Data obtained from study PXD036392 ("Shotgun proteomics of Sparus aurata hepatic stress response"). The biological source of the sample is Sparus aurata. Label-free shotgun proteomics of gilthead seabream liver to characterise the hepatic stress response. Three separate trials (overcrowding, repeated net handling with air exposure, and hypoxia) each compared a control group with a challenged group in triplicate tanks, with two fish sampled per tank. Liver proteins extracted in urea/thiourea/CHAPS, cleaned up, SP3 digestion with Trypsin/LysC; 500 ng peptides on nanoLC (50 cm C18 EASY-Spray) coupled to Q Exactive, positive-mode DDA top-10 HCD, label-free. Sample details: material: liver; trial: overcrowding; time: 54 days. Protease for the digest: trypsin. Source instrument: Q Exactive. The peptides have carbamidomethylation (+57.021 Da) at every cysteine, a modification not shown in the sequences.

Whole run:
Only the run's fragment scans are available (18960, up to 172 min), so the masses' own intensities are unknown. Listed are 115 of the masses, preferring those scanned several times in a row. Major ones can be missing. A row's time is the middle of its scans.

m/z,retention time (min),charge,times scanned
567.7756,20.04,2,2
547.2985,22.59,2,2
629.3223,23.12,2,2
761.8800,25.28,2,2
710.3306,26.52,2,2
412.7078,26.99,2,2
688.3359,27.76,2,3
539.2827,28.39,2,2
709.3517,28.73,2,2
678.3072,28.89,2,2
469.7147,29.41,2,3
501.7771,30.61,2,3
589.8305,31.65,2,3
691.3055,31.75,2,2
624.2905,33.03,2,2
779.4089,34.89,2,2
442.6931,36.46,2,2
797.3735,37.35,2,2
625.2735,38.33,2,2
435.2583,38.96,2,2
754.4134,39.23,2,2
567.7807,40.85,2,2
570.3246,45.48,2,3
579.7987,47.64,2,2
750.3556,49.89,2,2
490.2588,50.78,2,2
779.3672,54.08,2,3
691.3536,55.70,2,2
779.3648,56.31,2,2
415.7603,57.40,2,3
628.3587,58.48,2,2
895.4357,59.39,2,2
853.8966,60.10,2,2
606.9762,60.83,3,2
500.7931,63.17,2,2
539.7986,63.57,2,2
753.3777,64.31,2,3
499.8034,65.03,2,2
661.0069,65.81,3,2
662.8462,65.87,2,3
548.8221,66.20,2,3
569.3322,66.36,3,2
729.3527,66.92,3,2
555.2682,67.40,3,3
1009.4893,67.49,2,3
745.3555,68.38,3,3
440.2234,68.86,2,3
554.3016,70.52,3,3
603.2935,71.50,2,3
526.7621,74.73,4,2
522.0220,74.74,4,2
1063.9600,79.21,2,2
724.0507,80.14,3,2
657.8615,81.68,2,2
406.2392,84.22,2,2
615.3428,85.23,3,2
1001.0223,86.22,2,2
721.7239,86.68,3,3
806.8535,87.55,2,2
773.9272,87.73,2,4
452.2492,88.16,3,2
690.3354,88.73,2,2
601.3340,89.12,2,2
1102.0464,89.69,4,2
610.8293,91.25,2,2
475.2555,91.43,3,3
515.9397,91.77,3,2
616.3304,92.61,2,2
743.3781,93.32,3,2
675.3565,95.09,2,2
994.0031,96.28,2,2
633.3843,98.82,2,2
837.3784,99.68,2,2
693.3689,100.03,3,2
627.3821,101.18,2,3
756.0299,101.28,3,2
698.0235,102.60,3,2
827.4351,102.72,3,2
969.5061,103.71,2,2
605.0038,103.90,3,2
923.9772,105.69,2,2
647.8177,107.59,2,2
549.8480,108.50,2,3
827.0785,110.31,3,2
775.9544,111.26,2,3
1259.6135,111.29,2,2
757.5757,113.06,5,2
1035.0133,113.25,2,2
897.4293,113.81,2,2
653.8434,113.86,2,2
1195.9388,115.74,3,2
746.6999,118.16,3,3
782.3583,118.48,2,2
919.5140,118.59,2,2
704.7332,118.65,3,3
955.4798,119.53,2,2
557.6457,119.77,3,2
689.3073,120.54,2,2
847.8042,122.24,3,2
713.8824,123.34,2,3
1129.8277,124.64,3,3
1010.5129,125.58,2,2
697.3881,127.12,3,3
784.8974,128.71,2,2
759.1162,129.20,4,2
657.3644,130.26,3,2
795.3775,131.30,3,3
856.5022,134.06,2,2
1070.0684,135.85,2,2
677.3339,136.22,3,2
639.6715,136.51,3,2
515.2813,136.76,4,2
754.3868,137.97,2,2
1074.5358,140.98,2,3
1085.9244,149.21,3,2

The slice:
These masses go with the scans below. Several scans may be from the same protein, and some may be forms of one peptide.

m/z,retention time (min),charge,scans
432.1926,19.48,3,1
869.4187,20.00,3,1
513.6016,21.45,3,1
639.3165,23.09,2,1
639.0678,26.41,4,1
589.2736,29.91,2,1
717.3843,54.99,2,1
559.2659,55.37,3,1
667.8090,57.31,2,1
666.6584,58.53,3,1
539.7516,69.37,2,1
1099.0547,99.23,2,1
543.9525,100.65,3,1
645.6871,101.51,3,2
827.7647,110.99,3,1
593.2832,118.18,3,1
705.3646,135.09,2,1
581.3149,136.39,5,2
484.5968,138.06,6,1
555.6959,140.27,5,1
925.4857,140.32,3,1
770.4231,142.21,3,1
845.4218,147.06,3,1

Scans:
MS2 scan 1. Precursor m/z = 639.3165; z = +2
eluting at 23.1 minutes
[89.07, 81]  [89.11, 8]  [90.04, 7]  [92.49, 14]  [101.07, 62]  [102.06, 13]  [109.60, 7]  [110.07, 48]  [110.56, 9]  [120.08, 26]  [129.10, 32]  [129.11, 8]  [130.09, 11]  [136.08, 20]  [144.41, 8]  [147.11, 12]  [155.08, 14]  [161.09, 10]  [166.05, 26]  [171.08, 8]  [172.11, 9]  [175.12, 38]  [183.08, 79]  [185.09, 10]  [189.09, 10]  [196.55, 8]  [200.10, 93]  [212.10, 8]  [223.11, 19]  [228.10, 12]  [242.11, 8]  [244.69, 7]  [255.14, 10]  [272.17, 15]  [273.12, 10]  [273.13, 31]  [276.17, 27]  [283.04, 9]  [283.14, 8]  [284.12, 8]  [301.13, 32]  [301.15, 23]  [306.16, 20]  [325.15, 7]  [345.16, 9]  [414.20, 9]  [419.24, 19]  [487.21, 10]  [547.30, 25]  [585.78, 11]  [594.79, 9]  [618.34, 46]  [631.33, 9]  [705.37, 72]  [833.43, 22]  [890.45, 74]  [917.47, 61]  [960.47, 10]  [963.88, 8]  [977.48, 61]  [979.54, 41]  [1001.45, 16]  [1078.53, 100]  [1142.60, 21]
Peak labels: 175.12 (y1+ +R), 306.16 (y2+ +M), 419.24 (y3+ +I), 547.30 (y4+ +Q), 618.34 (y5+ +A), 705.37 (y6+ +S), 833.43 (y7+ +Q), 890.45 (y8+ +G), 977.48 (y9+ +S), 1078.53 (y10+ +T), 200.10 (b2+ +AQ), 301.15 (b3+ +T), 594.79 (y11-H2O++), 183.08 (b2-NH3+), 283.14 (b3-H2O+), 284.12 (b3-NH3+), 172.11 (a2+), 161.09 (internal TS-CO), 171.08 (internal TS-H2O), 189.09 (internal TS), 273.12 (internal SGQ), 101.07 (imm Q), 129.11 (imm R)
Interpretation: AQTSGQSAQIMR (99%)

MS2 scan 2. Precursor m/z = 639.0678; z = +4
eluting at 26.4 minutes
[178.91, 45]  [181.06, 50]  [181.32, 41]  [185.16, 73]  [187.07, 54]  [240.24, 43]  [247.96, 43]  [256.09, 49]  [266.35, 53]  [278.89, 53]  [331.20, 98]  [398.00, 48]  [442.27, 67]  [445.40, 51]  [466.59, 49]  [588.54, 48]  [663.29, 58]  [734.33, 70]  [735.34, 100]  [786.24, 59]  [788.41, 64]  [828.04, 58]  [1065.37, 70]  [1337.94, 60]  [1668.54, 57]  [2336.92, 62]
Peak labels: none
Interpretation: not identified

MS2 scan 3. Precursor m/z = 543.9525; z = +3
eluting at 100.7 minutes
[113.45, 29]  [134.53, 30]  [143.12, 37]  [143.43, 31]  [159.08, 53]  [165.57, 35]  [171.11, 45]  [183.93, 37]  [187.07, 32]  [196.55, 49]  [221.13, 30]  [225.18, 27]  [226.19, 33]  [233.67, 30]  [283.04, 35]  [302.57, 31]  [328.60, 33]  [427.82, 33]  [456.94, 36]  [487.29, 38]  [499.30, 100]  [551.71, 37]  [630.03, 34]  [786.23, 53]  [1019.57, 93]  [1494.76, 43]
Peak labels: 499.30 (y4+), 1019.57 (y8+), 187.07 (b2+ +DA), 159.08 (a2+)
Interpretation: DASSIHYLMLPQVR (60%) / another sequence or form (40%)

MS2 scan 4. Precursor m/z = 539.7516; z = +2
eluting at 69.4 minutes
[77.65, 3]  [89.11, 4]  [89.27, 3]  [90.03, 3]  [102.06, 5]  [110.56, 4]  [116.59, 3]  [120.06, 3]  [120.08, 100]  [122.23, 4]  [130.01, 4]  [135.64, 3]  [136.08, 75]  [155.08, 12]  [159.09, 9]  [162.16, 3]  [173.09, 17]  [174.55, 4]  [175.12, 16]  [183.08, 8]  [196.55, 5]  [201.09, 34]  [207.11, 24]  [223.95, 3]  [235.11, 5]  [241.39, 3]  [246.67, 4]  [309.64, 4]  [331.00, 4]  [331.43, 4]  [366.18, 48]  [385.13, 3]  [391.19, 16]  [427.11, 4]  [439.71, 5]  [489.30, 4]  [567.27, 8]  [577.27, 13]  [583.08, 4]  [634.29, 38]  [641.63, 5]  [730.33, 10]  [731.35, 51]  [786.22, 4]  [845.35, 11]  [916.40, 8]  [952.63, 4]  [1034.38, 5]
Peak labels: 175.12 (y1+ +R), 391.19 (y3+ +SE), 577.27 (y4+ +W), 634.29 (y5+ +G), 731.35 (y6+ +P), 366.18 (y6++), 439.71 (y7++ +F), 201.09 (b2+ +EA), 183.08 (b2-H2O+), 102.06 (a1+), 173.09 (a2+), 155.08 (internal PG), 120.08 (imm F), 159.09 (imm W)
Interpretation: EAFPGWSER (99%)

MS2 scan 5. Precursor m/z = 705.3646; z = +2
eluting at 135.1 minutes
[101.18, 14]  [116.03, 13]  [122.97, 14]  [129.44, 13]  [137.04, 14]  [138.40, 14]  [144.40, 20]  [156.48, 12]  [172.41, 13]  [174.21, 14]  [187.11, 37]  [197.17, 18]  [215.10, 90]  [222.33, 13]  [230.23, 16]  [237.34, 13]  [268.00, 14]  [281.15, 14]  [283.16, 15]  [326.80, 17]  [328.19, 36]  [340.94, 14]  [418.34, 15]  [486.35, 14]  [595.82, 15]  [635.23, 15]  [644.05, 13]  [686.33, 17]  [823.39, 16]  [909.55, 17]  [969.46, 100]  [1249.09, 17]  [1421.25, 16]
Peak labels: 686.33 (y5+), 969.46 (y7+ +PW), 215.10 (b2+ +DV), 328.19 (b3+ +L), 187.11 (a2+)
Interpretation: DVLLPWYNAYR (90%)

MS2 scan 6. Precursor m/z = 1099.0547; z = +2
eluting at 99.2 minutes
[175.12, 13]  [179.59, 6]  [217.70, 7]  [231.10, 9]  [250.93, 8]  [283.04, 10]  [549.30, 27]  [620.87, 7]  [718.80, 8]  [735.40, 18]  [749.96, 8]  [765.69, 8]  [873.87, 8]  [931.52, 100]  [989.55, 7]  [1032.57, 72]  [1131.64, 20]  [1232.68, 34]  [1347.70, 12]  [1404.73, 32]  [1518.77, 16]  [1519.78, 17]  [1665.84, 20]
Peak labels: 175.12 (y1+ +R), 549.30 (y5+), 735.40 (y7+ +SV), 931.52 (y9+ +PV), 1032.57 (y10+ +T), 1131.64 (y11+ +V), 1232.68 (y12+ +T), 1347.70 (y13+ +D), 1404.73 (y14+ +G), 1518.77 (y15+ +N), 1665.84 (y16+ +F), 231.10 (internal TE), 1519.78 (y15+ 13C)
Interpretation: LSTETFNGDTVTPVSVSSSLR (99%)

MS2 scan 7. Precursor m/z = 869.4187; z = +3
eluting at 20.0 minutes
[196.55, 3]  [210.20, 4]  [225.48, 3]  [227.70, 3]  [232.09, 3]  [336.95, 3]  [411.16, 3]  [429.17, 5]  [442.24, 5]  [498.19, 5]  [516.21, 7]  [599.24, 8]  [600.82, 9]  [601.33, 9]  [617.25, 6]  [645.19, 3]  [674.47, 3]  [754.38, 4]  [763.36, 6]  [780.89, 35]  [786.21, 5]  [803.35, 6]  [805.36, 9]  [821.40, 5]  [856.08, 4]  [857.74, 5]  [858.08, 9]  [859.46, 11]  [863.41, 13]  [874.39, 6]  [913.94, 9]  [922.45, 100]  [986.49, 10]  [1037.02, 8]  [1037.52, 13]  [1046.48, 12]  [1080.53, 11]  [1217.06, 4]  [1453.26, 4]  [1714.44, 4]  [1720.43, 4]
Peak labels: 859.46 (y8+), 600.82 (y12++), 780.89 (y16++), 922.45 (y19++ +PAD), 986.49 (y20++ +K), 1037.02 (y21++ +T), 1080.53 (y22++ +S), 821.40 (y26+++), 232.09 (b3+ +GSS), 763.36 (b9+), 1046.48 (b12+ +PAD), 874.39 (b20++), 913.94 (y19-NH3++), 429.17 (b6-H2O+), 516.21 (b7-H2O+), 617.25 (b8-H2O+), 863.41 (p-H2O+++), 601.33 (y12++ 13C), 1037.52 (y21++ 13C)
Interpretation: GSSGGTSTKPADSGSEAGGRPATSTLNR (90%)

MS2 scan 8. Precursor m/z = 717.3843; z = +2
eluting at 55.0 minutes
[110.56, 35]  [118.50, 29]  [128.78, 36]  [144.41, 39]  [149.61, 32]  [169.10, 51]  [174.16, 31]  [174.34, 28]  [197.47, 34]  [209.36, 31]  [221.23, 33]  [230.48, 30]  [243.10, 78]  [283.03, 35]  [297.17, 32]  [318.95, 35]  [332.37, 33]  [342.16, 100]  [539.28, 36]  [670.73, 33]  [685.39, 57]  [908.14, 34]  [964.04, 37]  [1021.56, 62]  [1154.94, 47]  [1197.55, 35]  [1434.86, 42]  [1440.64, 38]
Peak labels: 685.39 (y7+), 1021.56 (y11+), 243.10 (b2+ +(+42.01)-AE), 342.16 (b3+ +V), 539.28 (internal PAPTTA)
Interpretation: (+42.01)-AEVAPAPAPTTAPAK (90%)

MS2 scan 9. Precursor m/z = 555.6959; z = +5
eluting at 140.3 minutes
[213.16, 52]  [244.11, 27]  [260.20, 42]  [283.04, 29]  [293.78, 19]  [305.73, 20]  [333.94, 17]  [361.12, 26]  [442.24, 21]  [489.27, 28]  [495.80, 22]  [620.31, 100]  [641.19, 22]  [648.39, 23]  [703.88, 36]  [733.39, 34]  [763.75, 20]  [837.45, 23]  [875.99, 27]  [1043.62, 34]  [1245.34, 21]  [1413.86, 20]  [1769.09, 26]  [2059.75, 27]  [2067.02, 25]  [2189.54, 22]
Peak labels: 260.20 (y2+ +IK), 489.27 (y4+ +ND), 620.31 (y5+ +M), 733.39 (y6+ +I), 213.16 (b2+ +VL), 361.12 (internal MND)
Interpretation: VLAAGGRPIIGHLHPEMYEIMNDIK (60%) / another sequence or form (40%)

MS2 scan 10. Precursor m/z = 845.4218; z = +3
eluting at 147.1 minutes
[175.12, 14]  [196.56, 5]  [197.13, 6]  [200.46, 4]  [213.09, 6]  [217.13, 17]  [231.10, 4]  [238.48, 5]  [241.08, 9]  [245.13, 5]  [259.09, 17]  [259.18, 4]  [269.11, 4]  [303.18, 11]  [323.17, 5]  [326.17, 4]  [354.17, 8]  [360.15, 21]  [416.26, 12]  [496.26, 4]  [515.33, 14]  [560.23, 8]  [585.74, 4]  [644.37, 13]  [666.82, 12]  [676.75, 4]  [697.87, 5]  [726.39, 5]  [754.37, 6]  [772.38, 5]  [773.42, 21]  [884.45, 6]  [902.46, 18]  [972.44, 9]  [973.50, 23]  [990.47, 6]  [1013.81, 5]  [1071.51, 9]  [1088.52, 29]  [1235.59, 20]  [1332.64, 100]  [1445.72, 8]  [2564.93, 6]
Peak labels: 175.12 (y1+ +R), 303.18 (y2+ +Q), 416.26 (y3+ +I), 515.33 (y4+ +V), 644.37 (y5+ +E), 773.42 (y6+ +E), 902.46 (y7+ +E), 973.50 (y8+ +A), 1088.52 (y9+ +D), 1235.59 (y10+ +F), 1332.64 (y11+ +P), 666.82 (y11++), 1445.72 (y12+ +L), 259.09 (b2+ +EE), 772.38 (b7+), 990.47 (b9+ +MS), 884.45 (y7-H2O+), 241.08 (b2-H2O+), 354.17 (b3-H2O+), 754.37 (b7-H2O+), 972.44 (b9-H2O+), 1071.51 (b10-H2O+), 231.10 (a2+), 197.13 (internal PV), 217.13 (internal PF-CO), 245.13 (internal PF), 360.15 (internal PFD), 560.23 (internal PFDAE)
Interpretation: EEIFGPVMSVLPFDAEEEVIQR (99%)

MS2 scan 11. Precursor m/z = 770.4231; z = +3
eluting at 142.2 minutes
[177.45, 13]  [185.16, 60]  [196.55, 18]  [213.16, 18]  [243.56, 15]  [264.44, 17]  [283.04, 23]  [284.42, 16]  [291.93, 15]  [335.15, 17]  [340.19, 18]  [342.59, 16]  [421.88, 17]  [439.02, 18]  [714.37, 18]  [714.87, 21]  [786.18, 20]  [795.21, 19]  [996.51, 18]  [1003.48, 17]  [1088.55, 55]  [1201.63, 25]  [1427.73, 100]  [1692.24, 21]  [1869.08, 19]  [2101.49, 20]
Peak labels: 1088.55 (y8+), 1201.63 (y9+ +L), 1427.73 (y11+ +PE), 714.37 (y11++), 213.16 (b2+ +LV), 185.16 (a2+), 340.19 (internal LPE), 714.87 (y11++ 13C)
Interpretation: LVGSAEVLLPELPWPREFEK (60%) / another sequence or form (40%)

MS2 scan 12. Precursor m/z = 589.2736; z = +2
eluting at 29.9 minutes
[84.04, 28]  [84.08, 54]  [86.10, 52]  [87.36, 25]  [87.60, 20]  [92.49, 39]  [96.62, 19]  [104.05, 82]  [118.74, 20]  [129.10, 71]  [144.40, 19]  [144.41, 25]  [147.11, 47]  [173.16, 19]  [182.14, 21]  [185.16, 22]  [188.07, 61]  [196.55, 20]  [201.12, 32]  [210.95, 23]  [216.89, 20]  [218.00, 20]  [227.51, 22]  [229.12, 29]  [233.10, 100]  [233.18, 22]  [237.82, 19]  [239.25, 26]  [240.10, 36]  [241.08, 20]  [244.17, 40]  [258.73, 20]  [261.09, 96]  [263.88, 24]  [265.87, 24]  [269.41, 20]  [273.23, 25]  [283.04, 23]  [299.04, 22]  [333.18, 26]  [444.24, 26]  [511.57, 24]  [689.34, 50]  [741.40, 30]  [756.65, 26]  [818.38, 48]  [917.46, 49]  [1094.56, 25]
Peak labels: 147.11 (y1+ +K), 333.18 (y3+ +GE), 689.34 (y6+ +VQE), 818.38 (y7+ +E), 917.46 (y8+ +V), 261.09 (b2+ +ME), 129.10 (y1-H2O+), 233.10 (a2+), 84.04 (imm E-H2O), 84.08 (imm K-NH3), 104.05 (imm M)
Interpretation: MEVEVQEGEK (99%)

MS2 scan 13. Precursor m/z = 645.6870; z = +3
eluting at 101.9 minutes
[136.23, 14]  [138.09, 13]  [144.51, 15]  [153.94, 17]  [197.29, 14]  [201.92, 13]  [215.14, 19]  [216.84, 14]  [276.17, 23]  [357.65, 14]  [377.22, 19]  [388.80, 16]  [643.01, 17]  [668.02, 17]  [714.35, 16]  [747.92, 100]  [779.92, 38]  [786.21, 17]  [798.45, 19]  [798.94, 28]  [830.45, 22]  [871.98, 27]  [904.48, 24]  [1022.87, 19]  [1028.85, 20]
Peak labels: 779.92 (y14++), 276.17 (b2+ +KF), 377.22 (b3+ +T), 830.45 (b7+), 747.92 (y14-CH4SO++), 714.35 (b6-NH3+), 871.98 (b16-H2O++)
Interpretation: KFTPQEVAM(+15.99)ATVTALRR (60%) / another sequence or form (40%)

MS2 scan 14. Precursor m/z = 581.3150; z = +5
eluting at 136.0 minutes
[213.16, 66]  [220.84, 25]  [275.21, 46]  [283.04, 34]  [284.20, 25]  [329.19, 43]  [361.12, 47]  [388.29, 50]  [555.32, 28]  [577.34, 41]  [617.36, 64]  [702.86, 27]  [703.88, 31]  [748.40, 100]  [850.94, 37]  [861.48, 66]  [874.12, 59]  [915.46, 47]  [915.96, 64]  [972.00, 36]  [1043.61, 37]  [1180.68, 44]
Peak labels: 275.21 (y2+ +KK), 388.29 (y3+ +I), 617.36 (y5+ +ND), 748.40 (y6+ +M), 861.48 (y7+ +I), 213.16 (b2+ +VL), 284.20 (b3+ +A), 361.12 (internal MND)
Interpretation: VLAAGGRPIIGHLHPEMYEIMNDIKK (90%)

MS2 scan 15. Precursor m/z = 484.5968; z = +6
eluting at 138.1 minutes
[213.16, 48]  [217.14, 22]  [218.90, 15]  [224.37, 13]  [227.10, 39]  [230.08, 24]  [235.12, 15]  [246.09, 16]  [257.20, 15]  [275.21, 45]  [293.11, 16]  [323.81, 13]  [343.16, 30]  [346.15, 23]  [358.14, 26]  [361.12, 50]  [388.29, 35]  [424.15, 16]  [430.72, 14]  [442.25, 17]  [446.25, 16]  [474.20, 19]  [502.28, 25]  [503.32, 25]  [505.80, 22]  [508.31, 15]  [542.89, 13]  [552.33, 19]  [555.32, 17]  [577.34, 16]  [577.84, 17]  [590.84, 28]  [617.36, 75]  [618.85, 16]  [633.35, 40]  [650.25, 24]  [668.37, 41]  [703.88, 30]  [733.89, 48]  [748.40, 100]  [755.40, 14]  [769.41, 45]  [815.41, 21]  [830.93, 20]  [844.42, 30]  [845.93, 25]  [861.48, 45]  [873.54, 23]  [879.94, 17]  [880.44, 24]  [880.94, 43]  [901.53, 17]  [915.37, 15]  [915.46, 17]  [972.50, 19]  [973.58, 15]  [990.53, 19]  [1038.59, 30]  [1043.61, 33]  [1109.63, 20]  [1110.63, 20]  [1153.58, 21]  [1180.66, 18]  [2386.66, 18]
The same neutral mass as scan 14, at another charge, but 2 min later. Recurring here: that scan's b2+, y2+, y3+, y5+, y6+ and y7+.
Peak labels: 275.21 (y2+ +KK), 388.29 (y3+ +I), 503.32 (y4+ +D), 617.36 (y5+ +N), 748.40 (y6+ +M), 861.48 (y7+ +I), 990.53 (y8+ +E), 1153.58 (y9+ +Y), 880.94 (y14++), 213.16 (b2+ +VL), 257.20 (y2-H2O+), 343.16 (internal NDI), 358.14 (internal PEM), 361.12 (internal MND), 424.15 (internal EMY), 474.20 (internal IMND), 650.25 (internal PEMYE)
Interpretation: VLAAGGRPIIGHLHPEMYEIMNDIKK (90%)

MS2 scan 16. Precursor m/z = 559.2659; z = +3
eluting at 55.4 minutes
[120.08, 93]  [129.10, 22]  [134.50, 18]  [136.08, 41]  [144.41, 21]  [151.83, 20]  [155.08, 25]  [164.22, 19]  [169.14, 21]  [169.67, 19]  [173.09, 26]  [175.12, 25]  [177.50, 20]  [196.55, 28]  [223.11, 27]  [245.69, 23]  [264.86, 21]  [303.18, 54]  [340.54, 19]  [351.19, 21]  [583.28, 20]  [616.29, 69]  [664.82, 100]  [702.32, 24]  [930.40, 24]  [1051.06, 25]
Peak labels: 175.12 (y1+ +R), 303.18 (y2+ +Q), 616.29 (y5+ +SPE), 664.82 (y11++), 173.09 (a2+), 155.08 (internal PG), 120.08 (imm F)
Interpretation: EAFPGWSERSPEQR (90%)

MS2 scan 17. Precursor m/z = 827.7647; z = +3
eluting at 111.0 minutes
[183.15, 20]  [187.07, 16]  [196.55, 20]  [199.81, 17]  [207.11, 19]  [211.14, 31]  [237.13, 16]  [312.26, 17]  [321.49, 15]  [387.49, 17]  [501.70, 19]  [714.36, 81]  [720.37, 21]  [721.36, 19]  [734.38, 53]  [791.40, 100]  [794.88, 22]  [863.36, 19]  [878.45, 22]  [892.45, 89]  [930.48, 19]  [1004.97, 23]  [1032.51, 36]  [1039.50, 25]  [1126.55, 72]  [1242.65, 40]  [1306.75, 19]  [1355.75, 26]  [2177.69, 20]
Peak labels: 734.38 (y7+), 791.40 (y8+ +G), 892.45 (y9+ +T), 1039.50 (y10+ +F), 1126.55 (y11+ +S), 721.36 (b8+), 1032.51 (b11+ +PDV), 1242.65 (b13+ +PL), 1355.75 (b14+ +I), 183.15 (internal PL-CO), 187.07 (internal N(+0.98)A), 211.14 (internal PL)
Interpretation: AGN(+0.98)ALVGHPDVPLISFTGSTATAQR (75%) / another sequence or form (25%)

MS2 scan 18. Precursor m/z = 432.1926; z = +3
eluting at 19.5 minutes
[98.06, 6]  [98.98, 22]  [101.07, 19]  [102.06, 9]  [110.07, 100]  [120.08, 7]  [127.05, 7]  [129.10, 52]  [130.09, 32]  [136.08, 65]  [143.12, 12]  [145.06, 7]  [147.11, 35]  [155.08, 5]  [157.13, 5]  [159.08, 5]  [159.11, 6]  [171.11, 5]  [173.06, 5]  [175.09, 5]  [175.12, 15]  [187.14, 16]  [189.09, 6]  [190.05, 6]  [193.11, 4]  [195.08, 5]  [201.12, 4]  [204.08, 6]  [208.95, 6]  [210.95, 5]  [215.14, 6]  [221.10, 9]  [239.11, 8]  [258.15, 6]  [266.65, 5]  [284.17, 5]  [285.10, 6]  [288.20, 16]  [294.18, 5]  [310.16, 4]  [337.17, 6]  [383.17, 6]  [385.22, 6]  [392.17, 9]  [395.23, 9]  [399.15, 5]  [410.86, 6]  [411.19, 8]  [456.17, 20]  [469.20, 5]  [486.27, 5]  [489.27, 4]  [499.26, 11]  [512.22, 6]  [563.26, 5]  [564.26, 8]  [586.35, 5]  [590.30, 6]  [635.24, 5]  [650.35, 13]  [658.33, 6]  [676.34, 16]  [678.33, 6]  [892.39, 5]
Peak labels: 147.11 (y1+ +K), 294.18 (y2+ +F), 395.23 (y3+ +T), 266.65 (y4++ +H), 310.16 (y5++ +S), 676.34 (y6+ +G), 285.10 (b2+ +HM(+15.99)), 399.15 (b3+ +N), 456.17 (b4+ +G), 129.10 (y1-H2O+), 130.09 (y1-NH3+), 658.33 (y6-H2O+), 221.10 (b2-CH4SO+), 392.17 (b4-CH4SO+), 410.86 (p-CH4SO+++), 127.05 (internal GS-H2O), 145.06 (internal GS), 239.11 (internal HT), 383.17 (internal GSHT), 110.07 (imm H), 120.08 (imm F), 136.08 (imm Y), 411.19 (p-CH4SO+++ 13C)
Interpretation: HM(+15.99)NGYGSHTFK (99%)

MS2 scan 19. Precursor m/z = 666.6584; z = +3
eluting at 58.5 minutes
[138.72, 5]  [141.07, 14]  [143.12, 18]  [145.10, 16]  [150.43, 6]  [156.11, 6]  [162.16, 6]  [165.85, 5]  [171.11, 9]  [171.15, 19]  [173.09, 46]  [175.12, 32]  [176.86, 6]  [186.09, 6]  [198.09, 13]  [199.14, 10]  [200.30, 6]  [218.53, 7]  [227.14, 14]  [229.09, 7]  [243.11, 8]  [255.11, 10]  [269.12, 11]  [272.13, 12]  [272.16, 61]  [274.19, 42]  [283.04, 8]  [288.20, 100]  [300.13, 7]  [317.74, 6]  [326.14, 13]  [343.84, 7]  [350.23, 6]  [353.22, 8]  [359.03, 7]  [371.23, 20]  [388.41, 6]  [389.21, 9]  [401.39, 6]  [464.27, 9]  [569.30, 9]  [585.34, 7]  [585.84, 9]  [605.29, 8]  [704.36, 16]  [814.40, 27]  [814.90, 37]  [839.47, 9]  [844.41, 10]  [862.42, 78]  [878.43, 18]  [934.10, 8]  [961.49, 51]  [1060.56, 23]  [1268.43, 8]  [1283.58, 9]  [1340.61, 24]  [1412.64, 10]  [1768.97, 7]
Peak labels: 175.12 (y1+ +R), 288.20 (y2+ +I), 464.27 (y8++), 585.34 (y10++ +EL), 814.40 (y15++), 878.43 (y17++ +GA), 186.09 (b3+ +AGG), 243.11 (b4+ +G), 300.13 (b5+ +G), 839.47 (y7-NH3+), 272.13 (a5+), 229.09 (internal GGGG), 569.30 (internal PSRLD), 585.84 (y10++ 13C), 814.90 (y15++ 13C)
Interpretation: AGGGGAGGDNDELAPSRLDIR (90%)

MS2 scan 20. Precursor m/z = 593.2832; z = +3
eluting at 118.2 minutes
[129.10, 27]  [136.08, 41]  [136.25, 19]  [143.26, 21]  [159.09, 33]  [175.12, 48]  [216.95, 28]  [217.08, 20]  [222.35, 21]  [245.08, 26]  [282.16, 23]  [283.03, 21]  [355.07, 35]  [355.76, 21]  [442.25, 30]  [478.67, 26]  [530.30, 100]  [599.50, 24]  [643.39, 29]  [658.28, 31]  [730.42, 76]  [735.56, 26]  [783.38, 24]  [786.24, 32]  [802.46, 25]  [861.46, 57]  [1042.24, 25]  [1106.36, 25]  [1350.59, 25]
Peak labels: 175.12 (y1+ +R), 530.30 (y5+), 643.39 (y6+ +L), 730.42 (y7+ +S), 861.46 (y8+ +M), 658.28 (b6+), 159.09 (imm W)
Interpretation: AWDEGVMQMSLGQVAR (90%)

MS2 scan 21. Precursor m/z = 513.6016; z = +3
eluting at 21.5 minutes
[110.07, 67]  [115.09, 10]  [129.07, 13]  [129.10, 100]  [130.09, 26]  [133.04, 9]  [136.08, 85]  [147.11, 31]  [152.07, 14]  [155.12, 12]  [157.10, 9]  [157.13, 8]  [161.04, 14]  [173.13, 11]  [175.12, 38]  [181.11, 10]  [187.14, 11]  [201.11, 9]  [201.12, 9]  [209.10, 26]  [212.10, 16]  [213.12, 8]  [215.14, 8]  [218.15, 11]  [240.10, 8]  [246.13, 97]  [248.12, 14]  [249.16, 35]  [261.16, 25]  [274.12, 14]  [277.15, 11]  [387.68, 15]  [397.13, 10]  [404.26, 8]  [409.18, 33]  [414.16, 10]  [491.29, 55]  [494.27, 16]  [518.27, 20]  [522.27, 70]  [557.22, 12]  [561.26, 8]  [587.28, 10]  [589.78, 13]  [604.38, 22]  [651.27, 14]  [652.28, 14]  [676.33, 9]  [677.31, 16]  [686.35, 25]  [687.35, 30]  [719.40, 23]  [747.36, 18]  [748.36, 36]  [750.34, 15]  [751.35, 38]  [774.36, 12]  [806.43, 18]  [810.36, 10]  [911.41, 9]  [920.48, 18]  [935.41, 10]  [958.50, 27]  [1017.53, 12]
Peak labels: 175.12 (y1+ +R), 404.26 (y3+ +TK), 491.29 (y4+ +S), 604.38 (y5+ +I), 719.40 (y6+ +D), 806.43 (y7+ +S), 920.48 (y8+ +N), 1017.53 (y9+ +P), 209.10 (b2+ +HA), 409.18 (b4+ +AE), 522.27 (b5+ +L), 935.41 (b9+), 181.11 (a2+), 494.27 (a5+), 414.16 (internal PNSD), 110.07 (imm H)
Interpretation: HAAELPNSDISTKR (99%)

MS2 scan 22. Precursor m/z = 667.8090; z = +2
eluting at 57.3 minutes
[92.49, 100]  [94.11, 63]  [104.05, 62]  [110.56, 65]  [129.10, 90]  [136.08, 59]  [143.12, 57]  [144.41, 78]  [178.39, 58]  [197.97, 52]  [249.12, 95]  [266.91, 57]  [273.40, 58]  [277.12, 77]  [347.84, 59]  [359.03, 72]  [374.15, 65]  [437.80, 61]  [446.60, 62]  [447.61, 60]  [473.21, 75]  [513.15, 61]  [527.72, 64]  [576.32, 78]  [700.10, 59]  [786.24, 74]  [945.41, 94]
Peak labels: 945.41 (y8+), 473.21 (y8++), 277.12 (b2+ +EF), 129.10 (y1-H2O+), 249.12 (a2+)
Interpretation: EFLPEDEDVNK (60%) / another sequence or form (40%)

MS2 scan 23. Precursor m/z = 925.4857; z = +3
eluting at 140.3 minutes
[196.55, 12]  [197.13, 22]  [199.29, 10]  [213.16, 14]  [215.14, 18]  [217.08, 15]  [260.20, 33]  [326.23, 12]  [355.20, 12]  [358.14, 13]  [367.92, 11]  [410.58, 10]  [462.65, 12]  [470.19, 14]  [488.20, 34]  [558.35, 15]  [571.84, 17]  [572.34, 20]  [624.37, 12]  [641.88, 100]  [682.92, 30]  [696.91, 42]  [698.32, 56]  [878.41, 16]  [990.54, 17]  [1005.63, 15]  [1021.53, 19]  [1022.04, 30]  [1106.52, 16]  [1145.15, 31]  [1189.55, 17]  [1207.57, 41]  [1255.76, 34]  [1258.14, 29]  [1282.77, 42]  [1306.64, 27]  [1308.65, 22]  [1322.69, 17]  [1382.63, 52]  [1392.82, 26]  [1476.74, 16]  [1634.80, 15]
Peak labels: 260.20 (y2+ +IK), 1382.63 (y11+), 213.16 (b2+ +VL), 1005.63 (b11+), 571.84 (b12++ +H), 1255.76 (b13+ +L), 1392.82 (b14+ +H), 696.91 (b14++), 1021.53 (b19++), 1258.14 (b23++), 358.14 (internal PEM), 572.34 (b12++ 13C), 1022.04 (b19++ 13C)
Interpretation: VLAAGGRPIIGHLHPEMYEIMNDIK (90%)

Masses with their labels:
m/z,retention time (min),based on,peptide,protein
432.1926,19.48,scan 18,HM(+15.99)NGYGSHTFK,CAT
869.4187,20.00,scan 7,GSSGGTSTKPADSGSEAGGRPATSTLNR,EIF4G1
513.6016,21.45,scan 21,HAAELPNSDISTKR,hdac10
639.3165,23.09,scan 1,AQTSGQSAQIMR,GARS1
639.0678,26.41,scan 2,unassigned,-
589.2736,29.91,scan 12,MEVEVQEGEK,PSMD1
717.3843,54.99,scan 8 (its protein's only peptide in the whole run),(+42.01)-AEVAPAPAPTTAPAK,Histone H1 (A0A671VCQ7) (rests on one peptide)
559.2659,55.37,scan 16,EAFPGWSERSPEQR,ALDH8A1
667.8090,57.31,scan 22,EFLPEDEDVNK (uncertain),"EIF4G1, if the peptide is right"
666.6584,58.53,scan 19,AGGGGAGGDNDELAPSRLDIR,YARS1
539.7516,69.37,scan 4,EAFPGWSER,ALDH8A1
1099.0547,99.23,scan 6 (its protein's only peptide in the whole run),LSTETFNGDTVTPVSVSSSLR,Ig-like domain-containing protein (A0A671WZL5) (rests on one peptide)
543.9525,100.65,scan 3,DASSIHYLMLPQVR (uncertain),"IARS1, if the peptide is right"
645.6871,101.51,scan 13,KFTPQEVAM(+15.99)ATVTALRR (uncertain),"aldob, if the peptide is right"
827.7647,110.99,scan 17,AGN(+0.98)ALVGHPDVPLISFTGSTATAQR (uncertain),"ALDH8A1, if the peptide is right"
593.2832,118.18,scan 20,AWDEGVMQMSLGQVAR,peptidylprolyl isomerase (A0A671TUY9)
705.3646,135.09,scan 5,DVLLPWYNAYR,IARS1
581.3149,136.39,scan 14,VLAAGGRPIIGHLHPEMYEIMNDIKK,AGXT
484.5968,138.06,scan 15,VLAAGGRPIIGHLHPEMYEIMNDIKK,AGXT
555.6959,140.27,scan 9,VLAAGGRPIIGHLHPEMYEIMNDIK (uncertain),"AGXT, if the peptide is right"
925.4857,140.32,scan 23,VLAAGGRPIIGHLHPEMYEIMNDIK,AGXT
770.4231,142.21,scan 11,LVGSAEVLLPELPWPREFEK (uncertain),"DPP3, if the peptide is right"
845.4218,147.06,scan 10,EEIFGPVMSVLPFDAEEEVIQR,ALDH9A1

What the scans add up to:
- Scans 4 and 16: 2 peptides of 2-aminomuconic semialdehyde dehydrogenase (ALDH8A1, A0A671W9X5). These scans cover residues 57-70 of its 488 residues. Scan 17 may belong here too.
- Scans 14, 15 and 23: 2 peptides of Alanine--glyoxylate aminotransferase (AGXT, A0A671UVS9). These scans cover residues 133-158 of its 489 residues. Scan 9 may belong here too.